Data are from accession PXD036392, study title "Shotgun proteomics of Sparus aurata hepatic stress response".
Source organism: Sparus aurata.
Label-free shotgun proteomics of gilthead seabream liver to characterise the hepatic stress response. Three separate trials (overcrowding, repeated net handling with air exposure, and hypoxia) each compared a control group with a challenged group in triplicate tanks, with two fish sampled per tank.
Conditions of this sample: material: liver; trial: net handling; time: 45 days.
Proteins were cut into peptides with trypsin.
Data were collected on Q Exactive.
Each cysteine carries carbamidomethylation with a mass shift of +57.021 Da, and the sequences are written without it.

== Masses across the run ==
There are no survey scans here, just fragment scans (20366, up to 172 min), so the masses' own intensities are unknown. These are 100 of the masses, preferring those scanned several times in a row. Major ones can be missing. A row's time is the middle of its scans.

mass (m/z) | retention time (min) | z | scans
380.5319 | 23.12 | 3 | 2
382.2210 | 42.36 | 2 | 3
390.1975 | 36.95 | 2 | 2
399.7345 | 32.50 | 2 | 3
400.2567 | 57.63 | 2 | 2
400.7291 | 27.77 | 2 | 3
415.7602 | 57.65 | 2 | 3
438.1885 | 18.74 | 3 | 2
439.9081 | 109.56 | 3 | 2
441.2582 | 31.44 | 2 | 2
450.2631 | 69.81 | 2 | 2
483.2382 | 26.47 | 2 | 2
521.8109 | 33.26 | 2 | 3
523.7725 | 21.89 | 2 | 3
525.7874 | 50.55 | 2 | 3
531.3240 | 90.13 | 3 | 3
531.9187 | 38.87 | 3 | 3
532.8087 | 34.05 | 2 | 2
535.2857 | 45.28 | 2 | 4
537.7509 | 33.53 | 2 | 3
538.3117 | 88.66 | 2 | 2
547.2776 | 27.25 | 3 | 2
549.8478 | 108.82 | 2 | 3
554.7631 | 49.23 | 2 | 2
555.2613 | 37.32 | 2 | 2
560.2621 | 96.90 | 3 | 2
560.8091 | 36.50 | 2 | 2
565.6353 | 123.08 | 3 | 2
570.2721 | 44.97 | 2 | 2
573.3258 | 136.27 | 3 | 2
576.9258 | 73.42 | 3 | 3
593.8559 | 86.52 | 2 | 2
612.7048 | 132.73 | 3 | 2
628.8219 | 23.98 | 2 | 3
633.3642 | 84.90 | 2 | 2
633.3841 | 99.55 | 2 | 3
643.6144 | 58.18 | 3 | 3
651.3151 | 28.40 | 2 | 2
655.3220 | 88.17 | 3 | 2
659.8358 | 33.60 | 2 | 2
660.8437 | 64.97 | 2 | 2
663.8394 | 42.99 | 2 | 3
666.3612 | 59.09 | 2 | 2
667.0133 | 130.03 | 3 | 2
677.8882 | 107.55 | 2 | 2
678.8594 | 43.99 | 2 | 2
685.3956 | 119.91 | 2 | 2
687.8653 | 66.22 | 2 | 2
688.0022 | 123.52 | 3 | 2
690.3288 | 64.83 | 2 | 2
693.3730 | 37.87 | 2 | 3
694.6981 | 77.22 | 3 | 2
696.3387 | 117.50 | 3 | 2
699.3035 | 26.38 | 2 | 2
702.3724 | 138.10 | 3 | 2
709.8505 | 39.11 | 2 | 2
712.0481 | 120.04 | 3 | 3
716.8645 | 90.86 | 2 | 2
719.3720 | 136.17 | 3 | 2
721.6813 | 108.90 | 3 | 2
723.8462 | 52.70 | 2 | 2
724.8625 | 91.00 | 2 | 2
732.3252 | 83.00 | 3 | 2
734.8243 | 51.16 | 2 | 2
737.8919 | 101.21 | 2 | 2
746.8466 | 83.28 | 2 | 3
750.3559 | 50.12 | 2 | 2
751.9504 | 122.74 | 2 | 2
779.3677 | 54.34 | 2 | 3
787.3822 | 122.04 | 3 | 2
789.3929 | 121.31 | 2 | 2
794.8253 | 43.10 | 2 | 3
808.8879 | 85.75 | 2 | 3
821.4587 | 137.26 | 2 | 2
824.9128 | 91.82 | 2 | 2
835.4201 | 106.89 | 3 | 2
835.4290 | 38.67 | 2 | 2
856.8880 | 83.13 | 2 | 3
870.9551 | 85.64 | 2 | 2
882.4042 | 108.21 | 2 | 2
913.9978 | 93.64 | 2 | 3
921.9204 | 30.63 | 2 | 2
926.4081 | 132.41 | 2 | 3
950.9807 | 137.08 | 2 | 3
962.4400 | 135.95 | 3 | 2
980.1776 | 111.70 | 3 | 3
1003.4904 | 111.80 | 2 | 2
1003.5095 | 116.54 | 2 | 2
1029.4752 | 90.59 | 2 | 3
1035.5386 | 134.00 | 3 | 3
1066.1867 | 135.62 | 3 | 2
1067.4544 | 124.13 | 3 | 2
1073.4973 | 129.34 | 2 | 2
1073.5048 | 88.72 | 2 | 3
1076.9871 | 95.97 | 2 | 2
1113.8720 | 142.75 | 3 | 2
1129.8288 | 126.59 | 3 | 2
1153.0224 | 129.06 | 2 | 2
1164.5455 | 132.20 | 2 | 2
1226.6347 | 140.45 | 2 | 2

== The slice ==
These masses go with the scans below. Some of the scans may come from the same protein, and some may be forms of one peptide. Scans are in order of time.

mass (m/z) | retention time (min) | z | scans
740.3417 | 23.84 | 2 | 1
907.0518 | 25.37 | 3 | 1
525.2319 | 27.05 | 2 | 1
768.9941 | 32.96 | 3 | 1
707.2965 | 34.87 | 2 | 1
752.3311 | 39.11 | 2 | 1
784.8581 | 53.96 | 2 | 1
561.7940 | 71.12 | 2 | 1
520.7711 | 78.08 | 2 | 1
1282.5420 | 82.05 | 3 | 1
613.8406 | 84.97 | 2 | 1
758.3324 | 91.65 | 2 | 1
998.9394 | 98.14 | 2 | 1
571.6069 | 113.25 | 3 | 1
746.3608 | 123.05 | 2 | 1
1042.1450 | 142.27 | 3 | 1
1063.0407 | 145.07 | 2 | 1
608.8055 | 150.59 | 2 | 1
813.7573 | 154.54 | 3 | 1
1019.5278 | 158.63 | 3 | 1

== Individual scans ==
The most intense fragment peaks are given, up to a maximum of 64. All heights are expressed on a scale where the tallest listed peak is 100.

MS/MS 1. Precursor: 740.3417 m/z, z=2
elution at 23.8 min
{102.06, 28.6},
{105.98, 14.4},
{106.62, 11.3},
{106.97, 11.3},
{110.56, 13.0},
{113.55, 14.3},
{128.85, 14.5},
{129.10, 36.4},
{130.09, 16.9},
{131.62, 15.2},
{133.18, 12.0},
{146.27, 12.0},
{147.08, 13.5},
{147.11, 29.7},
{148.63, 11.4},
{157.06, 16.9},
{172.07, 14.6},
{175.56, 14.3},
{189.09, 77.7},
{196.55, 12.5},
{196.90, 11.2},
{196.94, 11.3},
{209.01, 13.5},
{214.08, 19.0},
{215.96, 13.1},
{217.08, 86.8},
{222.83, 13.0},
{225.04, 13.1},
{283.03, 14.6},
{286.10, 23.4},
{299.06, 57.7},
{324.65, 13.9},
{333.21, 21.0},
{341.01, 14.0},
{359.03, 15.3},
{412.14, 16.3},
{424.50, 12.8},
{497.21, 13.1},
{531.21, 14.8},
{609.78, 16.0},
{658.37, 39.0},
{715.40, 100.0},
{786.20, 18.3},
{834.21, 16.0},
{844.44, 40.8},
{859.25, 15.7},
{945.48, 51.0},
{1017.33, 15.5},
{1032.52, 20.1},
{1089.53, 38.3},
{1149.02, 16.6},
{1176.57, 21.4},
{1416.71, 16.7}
Likeliest peptide: SESSGSTEGPVESVK
Match confidence: 99%
Alternative assignments: nothing close
Assigned peaks:
{102.06, 28.6} Imm-E,
{105.98, 14.4} unknown,
{106.62, 11.3} unknown,
{106.97, 11.3} unknown,
{110.56, 13.0} unknown,
{113.55, 14.3} unknown,
{128.85, 14.5} unknown,
{129.10, 36.4} y1-H2O,
{130.09, 16.9} y1-NH3,
{131.62, 15.2} unknown,
{133.18, 12.0} unknown,
{146.27, 12.0} unknown,
{147.08, 13.5} unknown,
{147.11, 29.7} y1,
{148.63, 11.4} unknown,
{157.06, 16.9} unknown,
{172.07, 14.6} unknown,
{175.56, 14.3} unknown,
{189.09, 77.7} a2,
{196.55, 12.5} unknown,
{196.90, 11.2} unknown,
{196.94, 11.3} unknown,
{209.01, 13.5} unknown,
{214.08, 19.0} unknown,
{215.96, 13.1} unknown,
{217.08, 86.8} b2,
{222.83, 13.0} unknown,
{225.04, 13.1} unknown,
{283.03, 14.6} unknown,
{286.10, 23.4} b3-H2O,
{299.06, 57.7} unknown,
{324.65, 13.9} unknown,
{333.21, 21.0} y3,
{341.01, 14.0} unknown,
{359.03, 15.3} unknown,
{412.14, 16.3} unknown,
{424.50, 12.8} unknown,
{497.21, 13.1} unknown,
{531.21, 14.8} unknown,
{609.78, 16.0} unknown,
{658.37, 39.0} y6,
{715.40, 100.0} y7,
{786.20, 18.3} unknown,
{834.21, 16.0} unknown,
{844.44, 40.8} y8,
{859.25, 15.7} unknown,
{945.48, 51.0} y9,
{1017.33, 15.5} unknown,
{1032.52, 20.1} y10,
{1089.53, 38.3} y11,
{1149.02, 16.6} unknown,
{1176.57, 21.4} y12,
{1416.71, 16.7} unknown

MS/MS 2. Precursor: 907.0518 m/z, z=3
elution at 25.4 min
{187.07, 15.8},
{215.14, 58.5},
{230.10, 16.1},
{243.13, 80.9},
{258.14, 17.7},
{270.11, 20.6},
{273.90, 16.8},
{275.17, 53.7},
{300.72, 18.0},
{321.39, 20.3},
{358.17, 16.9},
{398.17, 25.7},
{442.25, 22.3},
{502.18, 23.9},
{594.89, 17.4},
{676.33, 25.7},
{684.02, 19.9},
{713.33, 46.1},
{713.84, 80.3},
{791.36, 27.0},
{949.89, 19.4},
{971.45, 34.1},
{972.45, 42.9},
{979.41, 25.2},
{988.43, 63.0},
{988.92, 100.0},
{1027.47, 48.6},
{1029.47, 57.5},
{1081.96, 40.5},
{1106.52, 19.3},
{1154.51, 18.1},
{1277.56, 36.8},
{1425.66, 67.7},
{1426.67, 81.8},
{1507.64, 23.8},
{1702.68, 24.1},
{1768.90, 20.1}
Likeliest peptide: IEAEDGEPGDQATEGDADKDTNADQK
Match confidence: 90%
Alternative assignments: nothing close
Assigned peaks:
{187.07, 15.8} unknown,
{215.14, 58.5} a2,
{230.10, 16.1} unknown,
{243.13, 80.9} b2,
{258.14, 17.7} y2-NH3,
{270.11, 20.6} int(PGD),
{273.90, 16.8} unknown,
{275.17, 53.7} y2,
{300.72, 18.0} unknown,
{321.39, 20.3} unknown,
{358.17, 16.9} unknown,
{398.17, 25.7} int(PGDQ),
{442.25, 22.3} unknown,
{502.18, 23.9} unknown,
{594.89, 17.4} unknown,
{676.33, 25.7} y6,
{684.02, 19.9} unknown,
{713.33, 46.1} unknown,
{713.84, 80.3} unknown,
{791.36, 27.0} y7,
{949.89, 19.4} unknown,
{971.45, 34.1} unknown,
{972.45, 42.9} unknown,
{979.41, 25.2} y19-H2O²⁺,
{988.43, 63.0} y19²⁺,
{988.92, 100.0} y19²⁺ 13C,
{1027.47, 48.6} unknown,
{1029.47, 57.5} unknown,
{1081.96, 40.5} unknown,
{1106.52, 19.3} unknown,
{1154.51, 18.1} unknown,
{1277.56, 36.8} y12,
{1425.66, 67.7} unknown,
{1426.67, 81.8} unknown,
{1507.64, 23.8} y14,
{1702.68, 24.1} unknown,
{1768.90, 20.1} unknown

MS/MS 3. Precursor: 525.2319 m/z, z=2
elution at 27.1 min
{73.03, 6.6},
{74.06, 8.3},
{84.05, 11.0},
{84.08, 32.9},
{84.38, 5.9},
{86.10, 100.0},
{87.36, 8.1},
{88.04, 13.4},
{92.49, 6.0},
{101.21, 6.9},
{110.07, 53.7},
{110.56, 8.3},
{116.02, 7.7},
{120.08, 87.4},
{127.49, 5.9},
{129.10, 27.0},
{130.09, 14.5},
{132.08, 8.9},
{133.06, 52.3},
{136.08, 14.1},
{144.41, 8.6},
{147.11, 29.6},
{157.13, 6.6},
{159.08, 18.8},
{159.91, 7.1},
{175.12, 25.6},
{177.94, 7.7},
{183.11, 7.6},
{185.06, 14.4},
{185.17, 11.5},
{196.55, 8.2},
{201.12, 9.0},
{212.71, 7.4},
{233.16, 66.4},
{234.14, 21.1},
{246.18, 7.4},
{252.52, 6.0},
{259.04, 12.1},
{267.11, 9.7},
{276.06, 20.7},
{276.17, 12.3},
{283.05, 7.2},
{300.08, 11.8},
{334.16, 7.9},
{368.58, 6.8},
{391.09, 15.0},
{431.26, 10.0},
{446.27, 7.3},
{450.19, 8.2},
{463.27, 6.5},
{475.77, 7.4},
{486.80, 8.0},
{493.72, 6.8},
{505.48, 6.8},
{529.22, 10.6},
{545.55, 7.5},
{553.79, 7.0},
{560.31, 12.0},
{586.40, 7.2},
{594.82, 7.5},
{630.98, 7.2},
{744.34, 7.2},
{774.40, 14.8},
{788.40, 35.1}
Likeliest peptide: DCDVENAVK
Match confidence: 90%
Alternative assignments: nothing close
Assigned peaks:
{73.03, 6.6} unknown,
{74.06, 8.3} unknown,
{84.05, 11.0} Imm-E-H2O,
{84.08, 32.9} Imm-K-NH3,
{84.38, 5.9} unknown,
{86.10, 100.0} unknown,
{87.36, 8.1} unknown,
{88.04, 13.4} a1,
{92.49, 6.0} unknown,
{101.21, 6.9} unknown,
{110.07, 53.7} unknown,
{110.56, 8.3} unknown,
{116.02, 7.7} unknown,
{120.08, 87.4} unknown,
{127.49, 5.9} unknown,
{129.10, 27.0} y1-H2O,
{130.09, 14.5} y1-NH3,
{132.08, 8.9} unknown,
{133.06, 52.3} unknown,
{136.08, 14.1} unknown,
{144.41, 8.6} unknown,
{147.11, 29.6} y1,
{157.13, 6.6} unknown,
{159.08, 18.8} unknown,
{159.91, 7.1} unknown,
{175.12, 25.6} unknown,
{177.94, 7.7} unknown,
{183.11, 7.6} unknown,
{185.06, 14.4} unknown,
{185.17, 11.5} unknown,
{196.55, 8.2} unknown,
{201.12, 9.0} unknown,
{212.71, 7.4} unknown,
{233.16, 66.4} unknown,
{234.14, 21.1} unknown,
{246.18, 7.4} y2,
{252.52, 6.0} unknown,
{259.04, 12.1} unknown,
{267.11, 9.7} unknown,
{276.06, 20.7} b2,
{276.17, 12.3} unknown,
{283.05, 7.2} unknown,
{300.08, 11.8} unknown,
{334.16, 7.9} unknown,
{368.58, 6.8} unknown,
{391.09, 15.0} b3,
{431.26, 10.0} y4,
{446.27, 7.3} unknown,
{450.19, 8.2} unknown,
{463.27, 6.5} unknown,
{475.77, 7.4} unknown,
{486.80, 8.0} unknown,
{493.72, 6.8} unknown,
{505.48, 6.8} unknown,
{529.22, 10.6} unknown,
{545.55, 7.5} unknown,
{553.79, 7.0} unknown,
{560.31, 12.0} y5,
{586.40, 7.2} unknown,
{594.82, 7.5} unknown,
{630.98, 7.2} unknown,
{744.34, 7.2} unknown,
{774.40, 14.8} y7,
{788.40, 35.1} unknown

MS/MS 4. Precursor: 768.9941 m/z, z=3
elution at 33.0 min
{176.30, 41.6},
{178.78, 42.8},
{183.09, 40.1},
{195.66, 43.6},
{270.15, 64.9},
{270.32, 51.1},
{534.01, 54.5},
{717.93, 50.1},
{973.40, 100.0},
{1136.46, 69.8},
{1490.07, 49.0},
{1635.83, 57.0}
Likeliest peptide: GYVGNHCGQPVCENGCLNGGR
Match confidence: 60%
Alternative assignments: nothing close
Assigned peaks:
{176.30, 41.6} unknown,
{178.78, 42.8} unknown,
{183.09, 40.1} unknown,
{195.66, 43.6} unknown,
{270.15, 64.9} unknown,
{270.32, 51.1} unknown,
{534.01, 54.5} unknown,
{717.93, 50.1} unknown,
{973.40, 100.0} b9,
{1136.46, 69.8} y10,
{1490.07, 49.0} unknown,
{1635.83, 57.0} unknown

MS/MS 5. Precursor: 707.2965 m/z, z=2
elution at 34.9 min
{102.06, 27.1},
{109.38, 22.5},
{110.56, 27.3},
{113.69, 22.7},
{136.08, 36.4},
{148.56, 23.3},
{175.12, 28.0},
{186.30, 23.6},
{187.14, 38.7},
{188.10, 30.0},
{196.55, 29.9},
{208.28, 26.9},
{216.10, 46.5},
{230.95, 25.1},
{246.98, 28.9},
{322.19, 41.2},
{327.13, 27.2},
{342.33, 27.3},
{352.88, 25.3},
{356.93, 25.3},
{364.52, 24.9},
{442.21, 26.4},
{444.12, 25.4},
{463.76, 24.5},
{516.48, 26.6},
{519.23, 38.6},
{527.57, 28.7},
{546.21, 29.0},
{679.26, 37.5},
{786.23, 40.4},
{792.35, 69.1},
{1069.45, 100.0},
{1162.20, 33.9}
Likeliest peptide: NTEGGYLCSCPR
Match confidence: 98%
Alternative assignments: nothing close
Assigned peaks:
{102.06, 27.1} Imm-E,
{109.38, 22.5} unknown,
{110.56, 27.3} unknown,
{113.69, 22.7} unknown,
{136.08, 36.4} Imm-Y,
{148.56, 23.3} unknown,
{175.12, 28.0} y1,
{186.30, 23.6} unknown,
{187.14, 38.7} unknown,
{188.10, 30.0} a2,
{196.55, 29.9} unknown,
{208.28, 26.9} unknown,
{216.10, 46.5} b2,
{230.95, 25.1} unknown,
{246.98, 28.9} unknown,
{322.19, 41.2} unknown,
{327.13, 27.2} b3-H2O,
{342.33, 27.3} unknown,
{352.88, 25.3} unknown,
{356.93, 25.3} unknown,
{364.52, 24.9} unknown,
{442.21, 26.4} unknown,
{444.12, 25.4} unknown,
{463.76, 24.5} unknown,
{516.48, 26.6} unknown,
{519.23, 38.6} y4,
{527.57, 28.7} unknown,
{546.21, 29.0} unknown,
{679.26, 37.5} y5,
{786.23, 40.4} unknown,
{792.35, 69.1} y6,
{1069.45, 100.0} y9,
{1162.20, 33.9} unknown

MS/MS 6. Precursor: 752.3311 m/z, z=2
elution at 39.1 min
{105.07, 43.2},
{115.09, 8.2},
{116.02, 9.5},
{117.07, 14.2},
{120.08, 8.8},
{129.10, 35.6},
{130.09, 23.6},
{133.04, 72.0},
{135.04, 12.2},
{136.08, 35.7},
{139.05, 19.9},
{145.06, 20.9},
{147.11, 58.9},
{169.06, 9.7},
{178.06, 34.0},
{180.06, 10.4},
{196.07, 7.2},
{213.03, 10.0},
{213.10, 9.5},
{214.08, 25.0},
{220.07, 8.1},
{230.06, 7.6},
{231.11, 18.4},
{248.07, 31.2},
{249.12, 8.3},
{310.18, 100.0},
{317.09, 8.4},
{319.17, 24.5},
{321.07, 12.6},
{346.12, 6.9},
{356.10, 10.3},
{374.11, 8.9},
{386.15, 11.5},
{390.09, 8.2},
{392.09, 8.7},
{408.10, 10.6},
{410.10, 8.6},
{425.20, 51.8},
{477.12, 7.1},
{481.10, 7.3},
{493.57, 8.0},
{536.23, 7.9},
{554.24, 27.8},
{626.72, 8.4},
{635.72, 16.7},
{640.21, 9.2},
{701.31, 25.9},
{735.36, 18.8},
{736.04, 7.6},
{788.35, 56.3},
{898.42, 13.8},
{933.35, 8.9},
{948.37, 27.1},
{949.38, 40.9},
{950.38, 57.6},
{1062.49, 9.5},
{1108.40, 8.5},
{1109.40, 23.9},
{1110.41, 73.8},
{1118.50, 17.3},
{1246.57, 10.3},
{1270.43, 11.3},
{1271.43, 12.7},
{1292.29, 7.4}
Likeliest peptide: CPQGYYTTVDGSR
Match confidence: 90%
Alternative assignments: nothing close
Assigned peaks:
{105.07, 43.2} unknown,
{115.09, 8.2} unknown,
{116.02, 9.5} unknown,
{117.07, 14.2} unknown,
{120.08, 8.8} unknown,
{129.10, 35.6} unknown,
{130.09, 23.6} unknown,
{133.04, 72.0} a1,
{135.04, 12.2} unknown,
{136.08, 35.7} Imm-Y,
{139.05, 19.9} unknown,
{145.06, 20.9} unknown,
{147.11, 58.9} unknown,
{169.06, 9.7} unknown,
{178.06, 34.0} unknown,
{180.06, 10.4} unknown,
{196.07, 7.2} unknown,
{213.03, 10.0} unknown,
{213.10, 9.5} unknown,
{214.08, 25.0} unknown,
{220.07, 8.1} unknown,
{230.06, 7.6} unknown,
{231.11, 18.4} unknown,
{248.07, 31.2} unknown,
{249.12, 8.3} unknown,
{310.18, 100.0} unknown,
{317.09, 8.4} unknown,
{319.17, 24.5} y3,
{321.07, 12.6} unknown,
{346.12, 6.9} unknown,
{356.10, 10.3} unknown,
{374.11, 8.9} unknown,
{386.15, 11.5} b3,
{390.09, 8.2} unknown,
{392.09, 8.7} unknown,
{408.10, 10.6} unknown,
{410.10, 8.6} unknown,
{425.20, 51.8} unknown,
{477.12, 7.1} unknown,
{481.10, 7.3} unknown,
{493.57, 8.0} unknown,
{536.23, 7.9} unknown,
{554.24, 27.8} unknown,
{626.72, 8.4} unknown,
{635.72, 16.7} unknown,
{640.21, 9.2} unknown,
{701.31, 25.9} unknown,
{735.36, 18.8} y7,
{736.04, 7.6} unknown,
{788.35, 56.3} unknown,
{898.42, 13.8} y8,
{933.35, 8.9} unknown,
{948.37, 27.1} unknown,
{949.38, 40.9} unknown,
{950.38, 57.6} unknown,
{1062.49, 9.5} unknown,
{1108.40, 8.5} unknown,
{1109.40, 23.9} unknown,
{1110.41, 73.8} unknown,
{1118.50, 17.3} y10,
{1246.57, 10.3} y11,
{1270.43, 11.3} unknown,
{1271.43, 12.7} unknown,
{1292.29, 7.4} unknown

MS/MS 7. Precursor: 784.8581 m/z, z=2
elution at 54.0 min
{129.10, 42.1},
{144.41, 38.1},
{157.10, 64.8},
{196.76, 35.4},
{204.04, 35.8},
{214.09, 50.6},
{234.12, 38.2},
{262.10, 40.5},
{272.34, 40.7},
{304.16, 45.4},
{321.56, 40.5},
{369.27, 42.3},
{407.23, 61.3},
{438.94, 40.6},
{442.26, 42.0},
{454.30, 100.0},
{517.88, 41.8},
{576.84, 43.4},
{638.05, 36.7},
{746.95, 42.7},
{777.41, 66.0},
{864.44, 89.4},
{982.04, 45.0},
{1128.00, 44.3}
Likeliest peptide: SPSCCLSPVSSPYK
Match confidence: 60%
Alternative assignments: nothing close
Assigned peaks:
{129.10, 42.1} y1-H2O,
{144.41, 38.1} unknown,
{157.10, 64.8} a2,
{196.76, 35.4} unknown,
{204.04, 35.8} unknown,
{214.09, 50.6} unknown,
{234.12, 38.2} unknown,
{262.10, 40.5} unknown,
{272.34, 40.7} unknown,
{304.16, 45.4} unknown,
{321.56, 40.5} unknown,
{369.27, 42.3} unknown,
{407.23, 61.3} y3,
{438.94, 40.6} unknown,
{442.26, 42.0} unknown,
{454.30, 100.0} unknown,
{517.88, 41.8} unknown,
{576.84, 43.4} unknown,
{638.05, 36.7} unknown,
{746.95, 42.7} unknown,
{777.41, 66.0} y7,
{864.44, 89.4} y8,
{982.04, 45.0} unknown,
{1128.00, 44.3} unknown

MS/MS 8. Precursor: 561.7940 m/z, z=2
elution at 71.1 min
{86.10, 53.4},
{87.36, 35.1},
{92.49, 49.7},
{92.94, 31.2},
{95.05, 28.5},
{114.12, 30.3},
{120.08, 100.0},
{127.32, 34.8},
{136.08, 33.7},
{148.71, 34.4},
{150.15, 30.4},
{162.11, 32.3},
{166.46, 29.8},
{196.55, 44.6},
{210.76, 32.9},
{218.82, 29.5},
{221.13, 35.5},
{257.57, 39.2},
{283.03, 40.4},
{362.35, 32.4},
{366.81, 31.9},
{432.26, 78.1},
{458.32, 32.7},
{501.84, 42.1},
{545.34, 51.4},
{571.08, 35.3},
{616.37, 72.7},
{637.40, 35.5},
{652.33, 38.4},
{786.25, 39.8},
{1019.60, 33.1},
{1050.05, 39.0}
Likeliest peptide: EETFALASVR
Match confidence: 90%
Alternative assignments: nothing close
Assigned peaks:
{86.10, 53.4} Imm-L/I,
{87.36, 35.1} unknown,
{92.49, 49.7} unknown,
{92.94, 31.2} unknown,
{95.05, 28.5} unknown,
{114.12, 30.3} unknown,
{120.08, 100.0} Imm-F,
{127.32, 34.8} unknown,
{136.08, 33.7} unknown,
{148.71, 34.4} unknown,
{150.15, 30.4} unknown,
{162.11, 32.3} unknown,
{166.46, 29.8} unknown,
{196.55, 44.6} unknown,
{210.76, 32.9} unknown,
{218.82, 29.5} unknown,
{221.13, 35.5} unknown,
{257.57, 39.2} unknown,
{283.03, 40.4} unknown,
{362.35, 32.4} unknown,
{366.81, 31.9} unknown,
{432.26, 78.1} y4,
{458.32, 32.7} unknown,
{501.84, 42.1} unknown,
{545.34, 51.4} y5,
{571.08, 35.3} unknown,
{616.37, 72.7} y6,
{637.40, 35.5} unknown,
{652.33, 38.4} unknown,
{786.25, 39.8} unknown,
{1019.60, 33.1} unknown,
{1050.05, 39.0} unknown

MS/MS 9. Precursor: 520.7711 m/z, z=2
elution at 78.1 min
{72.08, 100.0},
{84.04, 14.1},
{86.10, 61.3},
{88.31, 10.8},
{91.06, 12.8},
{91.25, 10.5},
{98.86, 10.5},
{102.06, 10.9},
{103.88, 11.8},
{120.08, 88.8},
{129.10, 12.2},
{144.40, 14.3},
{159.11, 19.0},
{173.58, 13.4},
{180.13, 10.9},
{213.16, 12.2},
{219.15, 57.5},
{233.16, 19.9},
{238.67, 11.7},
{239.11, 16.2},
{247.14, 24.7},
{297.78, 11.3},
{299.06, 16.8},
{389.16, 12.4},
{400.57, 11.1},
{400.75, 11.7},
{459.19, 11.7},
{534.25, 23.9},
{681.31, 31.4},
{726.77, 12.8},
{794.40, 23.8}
Likeliest peptide: VFIFQACR
Match confidence: 90%
Alternative assignments: nothing close
Assigned peaks:
{72.08, 100.0} Imm-V,
{84.04, 14.1} Imm-Q-NH3,
{86.10, 61.3} Imm-L/I,
{88.31, 10.8} unknown,
{91.06, 12.8} unknown,
{91.25, 10.5} unknown,
{98.86, 10.5} unknown,
{102.06, 10.9} unknown,
{103.88, 11.8} unknown,
{120.08, 88.8} Imm-F,
{129.10, 12.2} unknown,
{144.40, 14.3} unknown,
{159.11, 19.0} unknown,
{173.58, 13.4} unknown,
{180.13, 10.9} unknown,
{213.16, 12.2} unknown,
{219.15, 57.5} a2,
{233.16, 19.9} unknown,
{238.67, 11.7} unknown,
{239.11, 16.2} unknown,
{247.14, 24.7} b2,
{297.78, 11.3} unknown,
{299.06, 16.8} unknown,
{389.16, 12.4} y3-NH3,
{400.57, 11.1} unknown,
{400.75, 11.7} unknown,
{459.19, 11.7} unknown,
{534.25, 23.9} y4,
{681.31, 31.4} y5,
{726.77, 12.8} unknown,
{794.40, 23.8} y6

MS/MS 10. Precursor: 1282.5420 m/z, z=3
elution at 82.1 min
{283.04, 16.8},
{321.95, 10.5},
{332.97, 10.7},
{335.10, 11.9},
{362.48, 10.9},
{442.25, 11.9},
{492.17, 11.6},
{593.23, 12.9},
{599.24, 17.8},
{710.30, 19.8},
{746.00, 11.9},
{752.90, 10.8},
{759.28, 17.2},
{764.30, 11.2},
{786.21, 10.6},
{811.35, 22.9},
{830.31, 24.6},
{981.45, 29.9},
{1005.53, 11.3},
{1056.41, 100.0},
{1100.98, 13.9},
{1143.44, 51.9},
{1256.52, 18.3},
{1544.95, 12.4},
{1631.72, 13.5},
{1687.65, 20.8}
Likeliest peptide: AGQGHCVTGLGFSGGSSAGQGGEVDDNSLSPEACYECK
Match confidence: 90%
Alternative assignments: nothing close
Assigned peaks:
{283.04, 16.8} unknown,
{321.95, 10.5} unknown,
{332.97, 10.7} unknown,
{335.10, 11.9} unknown,
{362.48, 10.9} unknown,
{442.25, 11.9} unknown,
{492.17, 11.6} unknown,
{593.23, 12.9} unknown,
{599.24, 17.8} y4,
{710.30, 19.8} b7,
{746.00, 11.9} unknown,
{752.90, 10.8} unknown,
{759.28, 17.2} y5,
{764.30, 11.2} unknown,
{786.21, 10.6} unknown,
{811.35, 22.9} b8,
{830.31, 24.6} y6,
{981.45, 29.9} b10,
{1005.53, 11.3} unknown,
{1056.41, 100.0} y8,
{1100.98, 13.9} unknown,
{1143.44, 51.9} y9,
{1256.52, 18.3} y10,
{1544.95, 12.4} unknown,
{1631.72, 13.5} b18,
{1687.65, 20.8} y14

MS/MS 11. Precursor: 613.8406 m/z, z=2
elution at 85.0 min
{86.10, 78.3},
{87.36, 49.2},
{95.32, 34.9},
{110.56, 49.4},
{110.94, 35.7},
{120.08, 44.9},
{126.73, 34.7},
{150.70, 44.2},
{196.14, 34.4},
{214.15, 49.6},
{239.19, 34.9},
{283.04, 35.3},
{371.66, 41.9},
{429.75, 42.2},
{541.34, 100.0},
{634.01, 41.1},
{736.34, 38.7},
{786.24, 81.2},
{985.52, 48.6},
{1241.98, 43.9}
Likeliest peptide: LQVISTSDHVK
Match confidence: 60%
Alternative assignments: nothing close
Assigned peaks:
{86.10, 78.3} Imm-L/I,
{87.36, 49.2} unknown,
{95.32, 34.9} unknown,
{110.56, 49.4} unknown,
{110.94, 35.7} unknown,
{120.08, 44.9} unknown,
{126.73, 34.7} unknown,
{150.70, 44.2} unknown,
{196.14, 34.4} unknown,
{214.15, 49.6} a2,
{239.19, 34.9} unknown,
{283.04, 35.3} unknown,
{371.66, 41.9} unknown,
{429.75, 42.2} unknown,
{541.34, 100.0} b5,
{634.01, 41.1} unknown,
{736.34, 38.7} unknown,
{786.24, 81.2} unknown,
{985.52, 48.6} y9,
{1241.98, 43.9} unknown

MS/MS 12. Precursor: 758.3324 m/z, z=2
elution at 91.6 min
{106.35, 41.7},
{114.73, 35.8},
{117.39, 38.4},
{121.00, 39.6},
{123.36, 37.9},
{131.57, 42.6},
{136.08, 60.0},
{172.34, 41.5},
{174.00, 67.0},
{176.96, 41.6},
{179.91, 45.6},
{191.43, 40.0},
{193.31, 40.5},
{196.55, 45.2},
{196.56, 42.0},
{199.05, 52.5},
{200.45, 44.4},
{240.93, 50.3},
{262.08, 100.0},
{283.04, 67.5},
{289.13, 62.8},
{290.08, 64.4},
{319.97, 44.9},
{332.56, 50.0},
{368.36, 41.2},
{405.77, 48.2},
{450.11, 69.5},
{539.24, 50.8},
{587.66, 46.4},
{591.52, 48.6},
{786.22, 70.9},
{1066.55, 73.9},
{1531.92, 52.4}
Likeliest peptide: CECPIGFIYNDK
Match confidence: 90%
Alternative assignments: nothing close
Assigned peaks:
{106.35, 41.7} unknown,
{114.73, 35.8} unknown,
{117.39, 38.4} unknown,
{121.00, 39.6} unknown,
{123.36, 37.9} unknown,
{131.57, 42.6} unknown,
{136.08, 60.0} Imm-Y,
{172.34, 41.5} unknown,
{174.00, 67.0} unknown,
{176.96, 41.6} unknown,
{179.91, 45.6} unknown,
{191.43, 40.0} unknown,
{193.31, 40.5} unknown,
{196.55, 45.2} unknown,
{196.56, 42.0} unknown,
{199.05, 52.5} unknown,
{200.45, 44.4} unknown,
{240.93, 50.3} unknown,
{262.08, 100.0} a2,
{283.04, 67.5} unknown,
{289.13, 62.8} unknown,
{290.08, 64.4} b2,
{319.97, 44.9} unknown,
{332.56, 50.0} unknown,
{368.36, 41.2} unknown,
{405.77, 48.2} unknown,
{450.11, 69.5} b3,
{539.24, 50.8} y4,
{587.66, 46.4} unknown,
{591.52, 48.6} unknown,
{786.22, 70.9} unknown,
{1066.55, 73.9} y9,
{1531.92, 52.4} unknown

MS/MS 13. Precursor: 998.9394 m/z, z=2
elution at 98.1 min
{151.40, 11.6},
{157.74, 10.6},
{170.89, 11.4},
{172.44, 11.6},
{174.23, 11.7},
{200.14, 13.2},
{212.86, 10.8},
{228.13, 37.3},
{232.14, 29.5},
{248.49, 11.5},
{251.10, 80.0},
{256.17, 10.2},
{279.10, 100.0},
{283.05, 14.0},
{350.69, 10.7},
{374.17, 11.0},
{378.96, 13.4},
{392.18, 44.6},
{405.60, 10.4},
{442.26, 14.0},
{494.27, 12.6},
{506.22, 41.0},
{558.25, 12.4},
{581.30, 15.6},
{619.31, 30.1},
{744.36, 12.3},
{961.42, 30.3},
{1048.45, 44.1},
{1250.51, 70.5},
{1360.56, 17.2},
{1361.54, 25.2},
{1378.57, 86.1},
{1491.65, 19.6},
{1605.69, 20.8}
Likeliest peptide: DYLNIQSDSGCYSYVGR
Match confidence: 99%
Alternative assignments: nothing close
Assigned peaks:
{151.40, 11.6} unknown,
{157.74, 10.6} unknown,
{170.89, 11.4} unknown,
{172.44, 11.6} unknown,
{174.23, 11.7} unknown,
{200.14, 13.2} int(LN-CO),
{212.86, 10.8} unknown,
{228.13, 37.3} int(LN),
{232.14, 29.5} y2,
{248.49, 11.5} unknown,
{251.10, 80.0} a2,
{256.17, 10.2} unknown,
{279.10, 100.0} b2,
{283.05, 14.0} unknown,
{350.69, 10.7} unknown,
{374.17, 11.0} b3-H2O,
{378.96, 13.4} unknown,
{392.18, 44.6} b3,
{405.60, 10.4} unknown,
{442.26, 14.0} unknown,
{494.27, 12.6} y4,
{506.22, 41.0} b4,
{558.25, 12.4} unknown,
{581.30, 15.6} y5,
{619.31, 30.1} b5,
{744.36, 12.3} y6,
{961.42, 30.3} y8,
{1048.45, 44.1} y9,
{1250.51, 70.5} y11,
{1360.56, 17.2} y12-H2O,
{1361.54, 25.2} y12-NH3,
{1378.57, 86.1} y12,
{1491.65, 19.6} y13,
{1605.69, 20.8} y14

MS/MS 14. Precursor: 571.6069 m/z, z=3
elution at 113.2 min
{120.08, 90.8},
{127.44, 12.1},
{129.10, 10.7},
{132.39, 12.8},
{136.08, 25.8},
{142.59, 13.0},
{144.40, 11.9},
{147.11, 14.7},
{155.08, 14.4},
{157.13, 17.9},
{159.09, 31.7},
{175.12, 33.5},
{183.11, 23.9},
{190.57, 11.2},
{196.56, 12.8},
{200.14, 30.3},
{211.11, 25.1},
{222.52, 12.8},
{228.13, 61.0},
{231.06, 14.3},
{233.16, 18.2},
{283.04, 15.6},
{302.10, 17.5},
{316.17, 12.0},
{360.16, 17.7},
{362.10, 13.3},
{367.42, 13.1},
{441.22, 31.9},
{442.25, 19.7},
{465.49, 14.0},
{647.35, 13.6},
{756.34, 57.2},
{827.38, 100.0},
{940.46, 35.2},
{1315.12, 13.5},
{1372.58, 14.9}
Likeliest peptide: INLADDMLAWEHER
Match confidence: 99%
Alternative assignments: nothing close
Assigned peaks:
{120.08, 90.8} unknown,
{127.44, 12.1} unknown,
{129.10, 10.7} unknown,
{132.39, 12.8} unknown,
{136.08, 25.8} unknown,
{142.59, 13.0} unknown,
{144.40, 11.9} unknown,
{147.11, 14.7} unknown,
{155.08, 14.4} unknown,
{157.13, 17.9} unknown,
{159.09, 31.7} Imm-W,
{175.12, 33.5} y1,
{183.11, 23.9} unknown,
{190.57, 11.2} unknown,
{196.56, 12.8} unknown,
{200.14, 30.3} a2,
{211.11, 25.1} b2-NH3,
{222.52, 12.8} unknown,
{228.13, 61.0} b2,
{231.06, 14.3} int(DD),
{233.16, 18.2} unknown,
{283.04, 15.6} unknown,
{302.10, 17.5} int(ADD),
{316.17, 12.0} int(MLA),
{360.16, 17.7} int(DML),
{362.10, 13.3} int(DDM),
{367.42, 13.1} unknown,
{441.22, 31.9} y3,
{442.25, 19.7} unknown,
{465.49, 14.0} unknown,
{647.35, 13.6} unknown,
{756.34, 57.2} y5,
{827.38, 100.0} y6,
{940.46, 35.2} y7,
{1315.12, 13.5} unknown,
{1372.58, 14.9} unknown

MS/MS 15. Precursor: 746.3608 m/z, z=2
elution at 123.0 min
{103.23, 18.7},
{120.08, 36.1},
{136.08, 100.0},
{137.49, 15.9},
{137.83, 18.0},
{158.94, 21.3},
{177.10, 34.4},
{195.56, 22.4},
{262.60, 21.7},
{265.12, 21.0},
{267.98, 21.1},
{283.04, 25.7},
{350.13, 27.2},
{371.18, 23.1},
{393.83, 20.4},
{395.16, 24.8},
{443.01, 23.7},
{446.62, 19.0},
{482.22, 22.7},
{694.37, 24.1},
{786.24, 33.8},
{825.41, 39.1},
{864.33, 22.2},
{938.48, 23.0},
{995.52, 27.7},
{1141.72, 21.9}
Likeliest peptide: GFYEGIMLVDGYK
Match confidence: 90%
Alternative assignments: nothing close
Assigned peaks:
{103.23, 18.7} unknown,
{120.08, 36.1} Imm-F,
{136.08, 100.0} Imm-Y,
{137.49, 15.9} unknown,
{137.83, 18.0} unknown,
{158.94, 21.3} unknown,
{177.10, 34.4} a2,
{195.56, 22.4} unknown,
{262.60, 21.7} unknown,
{265.12, 21.0} unknown,
{267.98, 21.1} unknown,
{283.04, 25.7} unknown,
{350.13, 27.2} int(YEG),
{371.18, 23.1} unknown,
{393.83, 20.4} unknown,
{395.16, 24.8} unknown,
{443.01, 23.7} unknown,
{446.62, 19.0} unknown,
{482.22, 22.7} y4,
{694.37, 24.1} y6,
{786.24, 33.8} unknown,
{825.41, 39.1} y7,
{864.33, 22.2} unknown,
{938.48, 23.0} unknown,
{995.52, 27.7} y9,
{1141.72, 21.9} unknown

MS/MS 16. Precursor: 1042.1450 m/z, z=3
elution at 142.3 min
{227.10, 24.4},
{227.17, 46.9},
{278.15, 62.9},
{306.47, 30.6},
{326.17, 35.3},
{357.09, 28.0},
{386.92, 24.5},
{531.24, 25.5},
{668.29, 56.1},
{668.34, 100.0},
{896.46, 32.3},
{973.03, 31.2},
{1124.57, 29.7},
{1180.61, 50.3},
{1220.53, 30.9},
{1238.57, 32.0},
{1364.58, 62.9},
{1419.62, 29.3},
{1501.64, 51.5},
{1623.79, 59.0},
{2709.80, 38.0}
Likeliest peptide: SSGDLAHPLVFCPELHFSEFTSAMADMK
Match confidence: 60%
Alternative assignments: nothing close
Assigned peaks:
{227.10, 24.4} unknown,
{227.17, 46.9} unknown,
{278.15, 62.9} y2,
{306.47, 30.6} unknown,
{326.17, 35.3} unknown,
{357.09, 28.0} unknown,
{386.92, 24.5} unknown,
{531.24, 25.5} b6,
{668.29, 56.1} b7,
{668.34, 100.0} unknown,
{896.46, 32.3} unknown,
{973.03, 31.2} unknown,
{1124.57, 29.7} b11,
{1180.61, 50.3} unknown,
{1220.53, 30.9} unknown,
{1238.57, 32.0} unknown,
{1364.58, 62.9} y12,
{1419.62, 29.3} unknown,
{1501.64, 51.5} y13,
{1623.79, 59.0} b15,
{2709.80, 38.0} unknown

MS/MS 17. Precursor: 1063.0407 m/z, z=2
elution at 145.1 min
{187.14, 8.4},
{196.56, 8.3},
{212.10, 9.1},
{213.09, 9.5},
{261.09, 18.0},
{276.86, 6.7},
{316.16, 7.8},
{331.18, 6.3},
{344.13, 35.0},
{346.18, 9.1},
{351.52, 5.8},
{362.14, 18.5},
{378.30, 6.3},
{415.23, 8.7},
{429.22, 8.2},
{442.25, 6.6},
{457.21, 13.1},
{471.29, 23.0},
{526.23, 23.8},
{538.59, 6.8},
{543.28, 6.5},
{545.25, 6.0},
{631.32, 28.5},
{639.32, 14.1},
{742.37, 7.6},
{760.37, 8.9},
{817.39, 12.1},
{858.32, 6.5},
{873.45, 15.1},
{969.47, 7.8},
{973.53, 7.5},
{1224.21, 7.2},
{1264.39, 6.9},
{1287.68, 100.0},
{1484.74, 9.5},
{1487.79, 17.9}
Likeliest peptide: METLYSIPFAVLECPNIK
Match confidence: 90%
Alternative assignments: nothing close
Assigned peaks:
{187.14, 8.4} unknown,
{196.56, 8.3} unknown,
{212.10, 9.1} int(PN),
{213.09, 9.5} unknown,
{261.09, 18.0} b2,
{276.86, 6.7} unknown,
{316.16, 7.8} int(PFA),
{331.18, 6.3} unknown,
{344.13, 35.0} b3-H2O,
{346.18, 9.1} unknown,
{351.52, 5.8} unknown,
{362.14, 18.5} b3,
{378.30, 6.3} unknown,
{415.23, 8.7} int(PFAV),
{429.22, 8.2} unknown,
{442.25, 6.6} unknown,
{457.21, 13.1} b4-H2O,
{471.29, 23.0} y4,
{526.23, 23.8} unknown,
{538.59, 6.8} unknown,
{543.28, 6.5} unknown,
{545.25, 6.0} unknown,
{631.32, 28.5} y5,
{639.32, 14.1} unknown,
{742.37, 7.6} unknown,
{760.37, 8.9} y6,
{817.39, 12.1} unknown,
{858.32, 6.5} unknown,
{873.45, 15.1} y7,
{969.47, 7.8} unknown,
{973.53, 7.5} unknown,
{1224.21, 7.2} unknown,
{1264.39, 6.9} unknown,
{1287.68, 100.0} y11,
{1484.74, 9.5} unknown,
{1487.79, 17.9} y13

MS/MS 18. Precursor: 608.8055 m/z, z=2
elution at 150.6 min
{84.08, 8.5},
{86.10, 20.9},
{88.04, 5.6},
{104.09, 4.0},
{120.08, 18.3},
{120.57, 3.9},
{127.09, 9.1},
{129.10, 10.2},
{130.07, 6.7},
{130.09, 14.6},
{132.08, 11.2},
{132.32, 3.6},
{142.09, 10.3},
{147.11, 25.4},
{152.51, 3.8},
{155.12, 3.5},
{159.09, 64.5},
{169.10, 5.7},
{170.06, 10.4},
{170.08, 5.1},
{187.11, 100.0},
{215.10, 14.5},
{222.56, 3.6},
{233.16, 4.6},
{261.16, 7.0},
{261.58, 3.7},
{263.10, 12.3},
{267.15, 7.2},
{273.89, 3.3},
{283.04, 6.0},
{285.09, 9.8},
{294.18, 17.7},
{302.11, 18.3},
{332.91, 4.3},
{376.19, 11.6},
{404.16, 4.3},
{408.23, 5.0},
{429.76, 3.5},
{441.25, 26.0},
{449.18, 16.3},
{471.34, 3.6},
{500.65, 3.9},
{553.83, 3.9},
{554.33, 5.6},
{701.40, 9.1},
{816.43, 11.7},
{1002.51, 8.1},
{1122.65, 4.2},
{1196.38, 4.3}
Likeliest peptide: DVWDFIFFK
Match confidence: 99%
Alternative assignments: nothing close
Assigned peaks:
{84.08, 8.5} Imm-K-NH3,
{86.10, 20.9} Imm-L/I,
{88.04, 5.6} a1,
{104.09, 4.0} unknown,
{120.08, 18.3} Imm-F,
{120.57, 3.9} unknown,
{127.09, 9.1} unknown,
{129.10, 10.2} y1-H2O,
{130.07, 6.7} unknown,
{130.09, 14.6} y1-NH3,
{132.08, 11.2} unknown,
{132.32, 3.6} unknown,
{142.09, 10.3} unknown,
{147.11, 25.4} y1,
{152.51, 3.8} unknown,
{155.12, 3.5} unknown,
{159.09, 64.5} Imm-W,
{169.10, 5.7} unknown,
{170.06, 10.4} unknown,
{170.08, 5.1} unknown,
{187.11, 100.0} a2,
{215.10, 14.5} b2,
{222.56, 3.6} unknown,
{233.16, 4.6} int(FI-CO),
{261.16, 7.0} int(FI),
{261.58, 3.7} unknown,
{263.10, 12.3} int(DF),
{267.15, 7.2} unknown,
{273.89, 3.3} unknown,
{283.04, 6.0} unknown,
{285.09, 9.8} unknown,
{294.18, 17.7} y2,
{302.11, 18.3} int(WD),
{332.91, 4.3} unknown,
{376.19, 11.6} int(DFI),
{404.16, 4.3} unknown,
{408.23, 5.0} int(FIF),
{429.76, 3.5} unknown,
{441.25, 26.0} y3,
{449.18, 16.3} int(WDF),
{471.34, 3.6} unknown,
{500.65, 3.9} unknown,
{553.83, 3.9} unknown,
{554.33, 5.6} y4,
{701.40, 9.1} y5,
{816.43, 11.7} y6,
{1002.51, 8.1} y7,
{1122.65, 4.2} unknown,
{1196.38, 4.3} unknown

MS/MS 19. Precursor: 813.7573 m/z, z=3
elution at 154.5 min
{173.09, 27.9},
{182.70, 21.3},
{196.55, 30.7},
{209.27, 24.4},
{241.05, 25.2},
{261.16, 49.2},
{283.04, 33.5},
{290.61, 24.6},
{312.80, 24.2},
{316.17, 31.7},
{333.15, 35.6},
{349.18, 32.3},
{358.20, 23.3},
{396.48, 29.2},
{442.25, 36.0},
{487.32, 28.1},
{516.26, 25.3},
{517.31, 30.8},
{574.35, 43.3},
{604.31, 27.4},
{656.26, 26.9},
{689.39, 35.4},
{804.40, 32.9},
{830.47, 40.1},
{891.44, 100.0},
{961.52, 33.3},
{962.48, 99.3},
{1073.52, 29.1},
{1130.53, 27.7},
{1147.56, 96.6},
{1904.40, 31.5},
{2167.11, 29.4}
Likeliest peptide: ATGFGVALLMALFGQASDDSLLNK
Match confidence: 99%
Alternative assignments: nothing close
Assigned peaks:
{173.09, 27.9} b2,
{182.70, 21.3} unknown,
{196.55, 30.7} unknown,
{209.27, 24.4} unknown,
{241.05, 25.2} unknown,
{261.16, 49.2} y2,
{283.04, 33.5} unknown,
{290.61, 24.6} unknown,
{312.80, 24.2} unknown,
{316.17, 31.7} int(LMA),
{333.15, 35.6} int(FGQ),
{349.18, 32.3} unknown,
{358.20, 23.3} unknown,
{396.48, 29.2} unknown,
{442.25, 36.0} unknown,
{487.32, 28.1} y4,
{516.26, 25.3} unknown,
{517.31, 30.8} unknown,
{574.35, 43.3} y5,
{604.31, 27.4} b7,
{656.26, 26.9} unknown,
{689.39, 35.4} y6,
{804.40, 32.9} y7,
{830.47, 40.1} b9,
{891.44, 100.0} y8,
{961.52, 33.3} b10,
{962.48, 99.3} y9,
{1073.52, 29.1} y10-NH3,
{1130.53, 27.7} y11-NH3,
{1147.56, 96.6} y11,
{1904.40, 31.5} unknown,
{2167.11, 29.4} unknown

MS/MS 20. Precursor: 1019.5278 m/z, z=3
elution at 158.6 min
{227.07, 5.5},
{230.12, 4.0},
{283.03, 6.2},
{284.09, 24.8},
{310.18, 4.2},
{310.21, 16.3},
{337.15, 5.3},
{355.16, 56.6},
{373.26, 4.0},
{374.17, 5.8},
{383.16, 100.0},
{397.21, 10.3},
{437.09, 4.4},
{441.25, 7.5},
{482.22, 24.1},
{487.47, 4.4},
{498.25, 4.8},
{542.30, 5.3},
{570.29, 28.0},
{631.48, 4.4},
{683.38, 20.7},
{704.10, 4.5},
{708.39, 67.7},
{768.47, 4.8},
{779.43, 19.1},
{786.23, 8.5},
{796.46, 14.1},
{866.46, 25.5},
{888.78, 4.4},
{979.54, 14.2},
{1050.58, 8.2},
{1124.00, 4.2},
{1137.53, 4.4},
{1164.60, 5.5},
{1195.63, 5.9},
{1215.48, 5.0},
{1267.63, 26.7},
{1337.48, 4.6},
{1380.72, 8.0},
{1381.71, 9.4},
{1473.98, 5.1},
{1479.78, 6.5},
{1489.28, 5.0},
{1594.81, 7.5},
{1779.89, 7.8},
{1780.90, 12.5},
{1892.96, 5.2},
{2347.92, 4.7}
Likeliest peptide: EN(-nh3)GVVPVIMEILGQDVLGCALSAPLTSYK
Match confidence: 70%
Alternative assignments: nothing close
Assigned peaks:
{227.07, 5.5} b2,
{230.12, 4.0} unknown,
{283.03, 6.2} unknown,
{284.09, 24.8} b3,
{310.18, 4.2} y2,
{310.21, 16.3} int(PVI),
{337.15, 5.3} unknown,
{355.16, 56.6} a4,
{373.26, 4.0} unknown,
{374.17, 5.8} int(IME),
{383.16, 100.0} b4,
{397.21, 10.3} y3,
{437.09, 4.4} unknown,
{441.25, 7.5} int(PVIM),
{482.22, 24.1} b5,
{487.47, 4.4} unknown,
{498.25, 4.8} y4,
{542.30, 5.3} unknown,
{570.29, 28.0} int(PVIME),
{631.48, 4.4} unknown,
{683.38, 20.7} int(PVIMEI),
{704.10, 4.5} unknown,
{708.39, 67.7} y6,
{768.47, 4.8} unknown,
{779.43, 19.1} y7,
{786.23, 8.5} unknown,
{796.46, 14.1} unknown,
{866.46, 25.5} y8,
{888.78, 4.4} unknown,
{979.54, 14.2} y9,
{1050.58, 8.2} y10,
{1124.00, 4.2} unknown,
{1137.53, 4.4} unknown,
{1164.60, 5.5} b11,
{1195.63, 5.9} unknown,
{1215.48, 5.0} unknown,
{1267.63, 26.7} y12,
{1337.48, 4.6} unknown,
{1380.72, 8.0} y13,
{1381.71, 9.4} y13 13C,
{1473.98, 5.1} unknown,
{1479.78, 6.5} y14,
{1489.28, 5.0} unknown,
{1594.81, 7.5} y15,
{1779.89, 7.8} y17,
{1780.90, 12.5} y17 13C,
{1892.96, 5.2} unknown,
{2347.92, 4.7} unknown

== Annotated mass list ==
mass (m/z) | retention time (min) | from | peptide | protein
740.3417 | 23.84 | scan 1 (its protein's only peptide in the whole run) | SESSGSTEGPVESVK | Interleukin enhancer binding factor 3a (A0A671XQJ5) (rests on one peptide)
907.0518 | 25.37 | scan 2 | IEAEDGEPGDQATEGDADKDTNADQK | HNRNPU
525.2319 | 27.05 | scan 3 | DCDVENAVK | aldh9a1b
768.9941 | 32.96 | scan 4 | GYVGNHCGQPVCENGCLNGGR (uncertain) | FBN1, if the peptide is right
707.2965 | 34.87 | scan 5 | NTEGGYLCSCPR | FBN1
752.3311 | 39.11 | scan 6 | CPQGYYTTVDGSR | FBN1
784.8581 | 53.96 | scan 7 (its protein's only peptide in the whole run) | SPSCCLSPVSSPYK (uncertain) | Exopolyphosphatase PRUNE1-like (A0A671URM8), if the peptide is right (rests on one peptide)
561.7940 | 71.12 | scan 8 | EETFALASVR | COPG2
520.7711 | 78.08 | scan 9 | VFIFQACR | CASP6
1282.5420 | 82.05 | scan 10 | AGQGHCVTGLGFSGGSSAGQGGEVDDNSLSPEACYECK | FBN1
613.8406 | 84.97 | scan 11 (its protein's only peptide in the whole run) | LQVISTSDHVK (uncertain) | DNMT1, if the peptide is right (rests on one peptide)
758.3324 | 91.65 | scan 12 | CECPIGFIYNDK | FBN1
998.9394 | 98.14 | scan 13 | DYLNIQSDSGCYSYVGR | Metalloendopeptidase (A0A671XG91)
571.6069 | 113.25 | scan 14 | INLADDMLAWEHER | NCLN
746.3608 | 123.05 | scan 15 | GFYEGIMLVDGYK | LARS1
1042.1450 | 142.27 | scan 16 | SSGDLAHPLVFCPELHFSEFTSAMADMK (uncertain) | NPEPL1, if the peptide is right
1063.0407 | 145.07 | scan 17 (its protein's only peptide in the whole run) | METLYSIPFAVLECPNIK | OSTC (rests on one peptide)
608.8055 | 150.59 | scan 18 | DVWDFIFFK | LARS1
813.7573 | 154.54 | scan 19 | ATGFGVALLMALFGQASDDSLLNK | NPEPL1
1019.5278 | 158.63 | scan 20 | EN(-nh3)GVVPVIMEILGQDVLGCALSAPLTSYK (uncertain) | LARS1, if the peptide is right

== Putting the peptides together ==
- Scans 5, 6, 10 and 12: 4 peptides of Fibrillin-1 (FBN1, A0A671W1T8). These scans cover residues 283-295, 1759-1770, 2396-2407 and 2616-2653 of its 2800 residues. Scan 4 may belong here too.
- Scans 15 and 18: 2 peptides of Leucine--tRNA ligase, cytoplasmic (LARS1, A0A671UWT6). These scans cover residues 481-493 and 643-651 of its 1186 residues. Scan 20 may belong here too.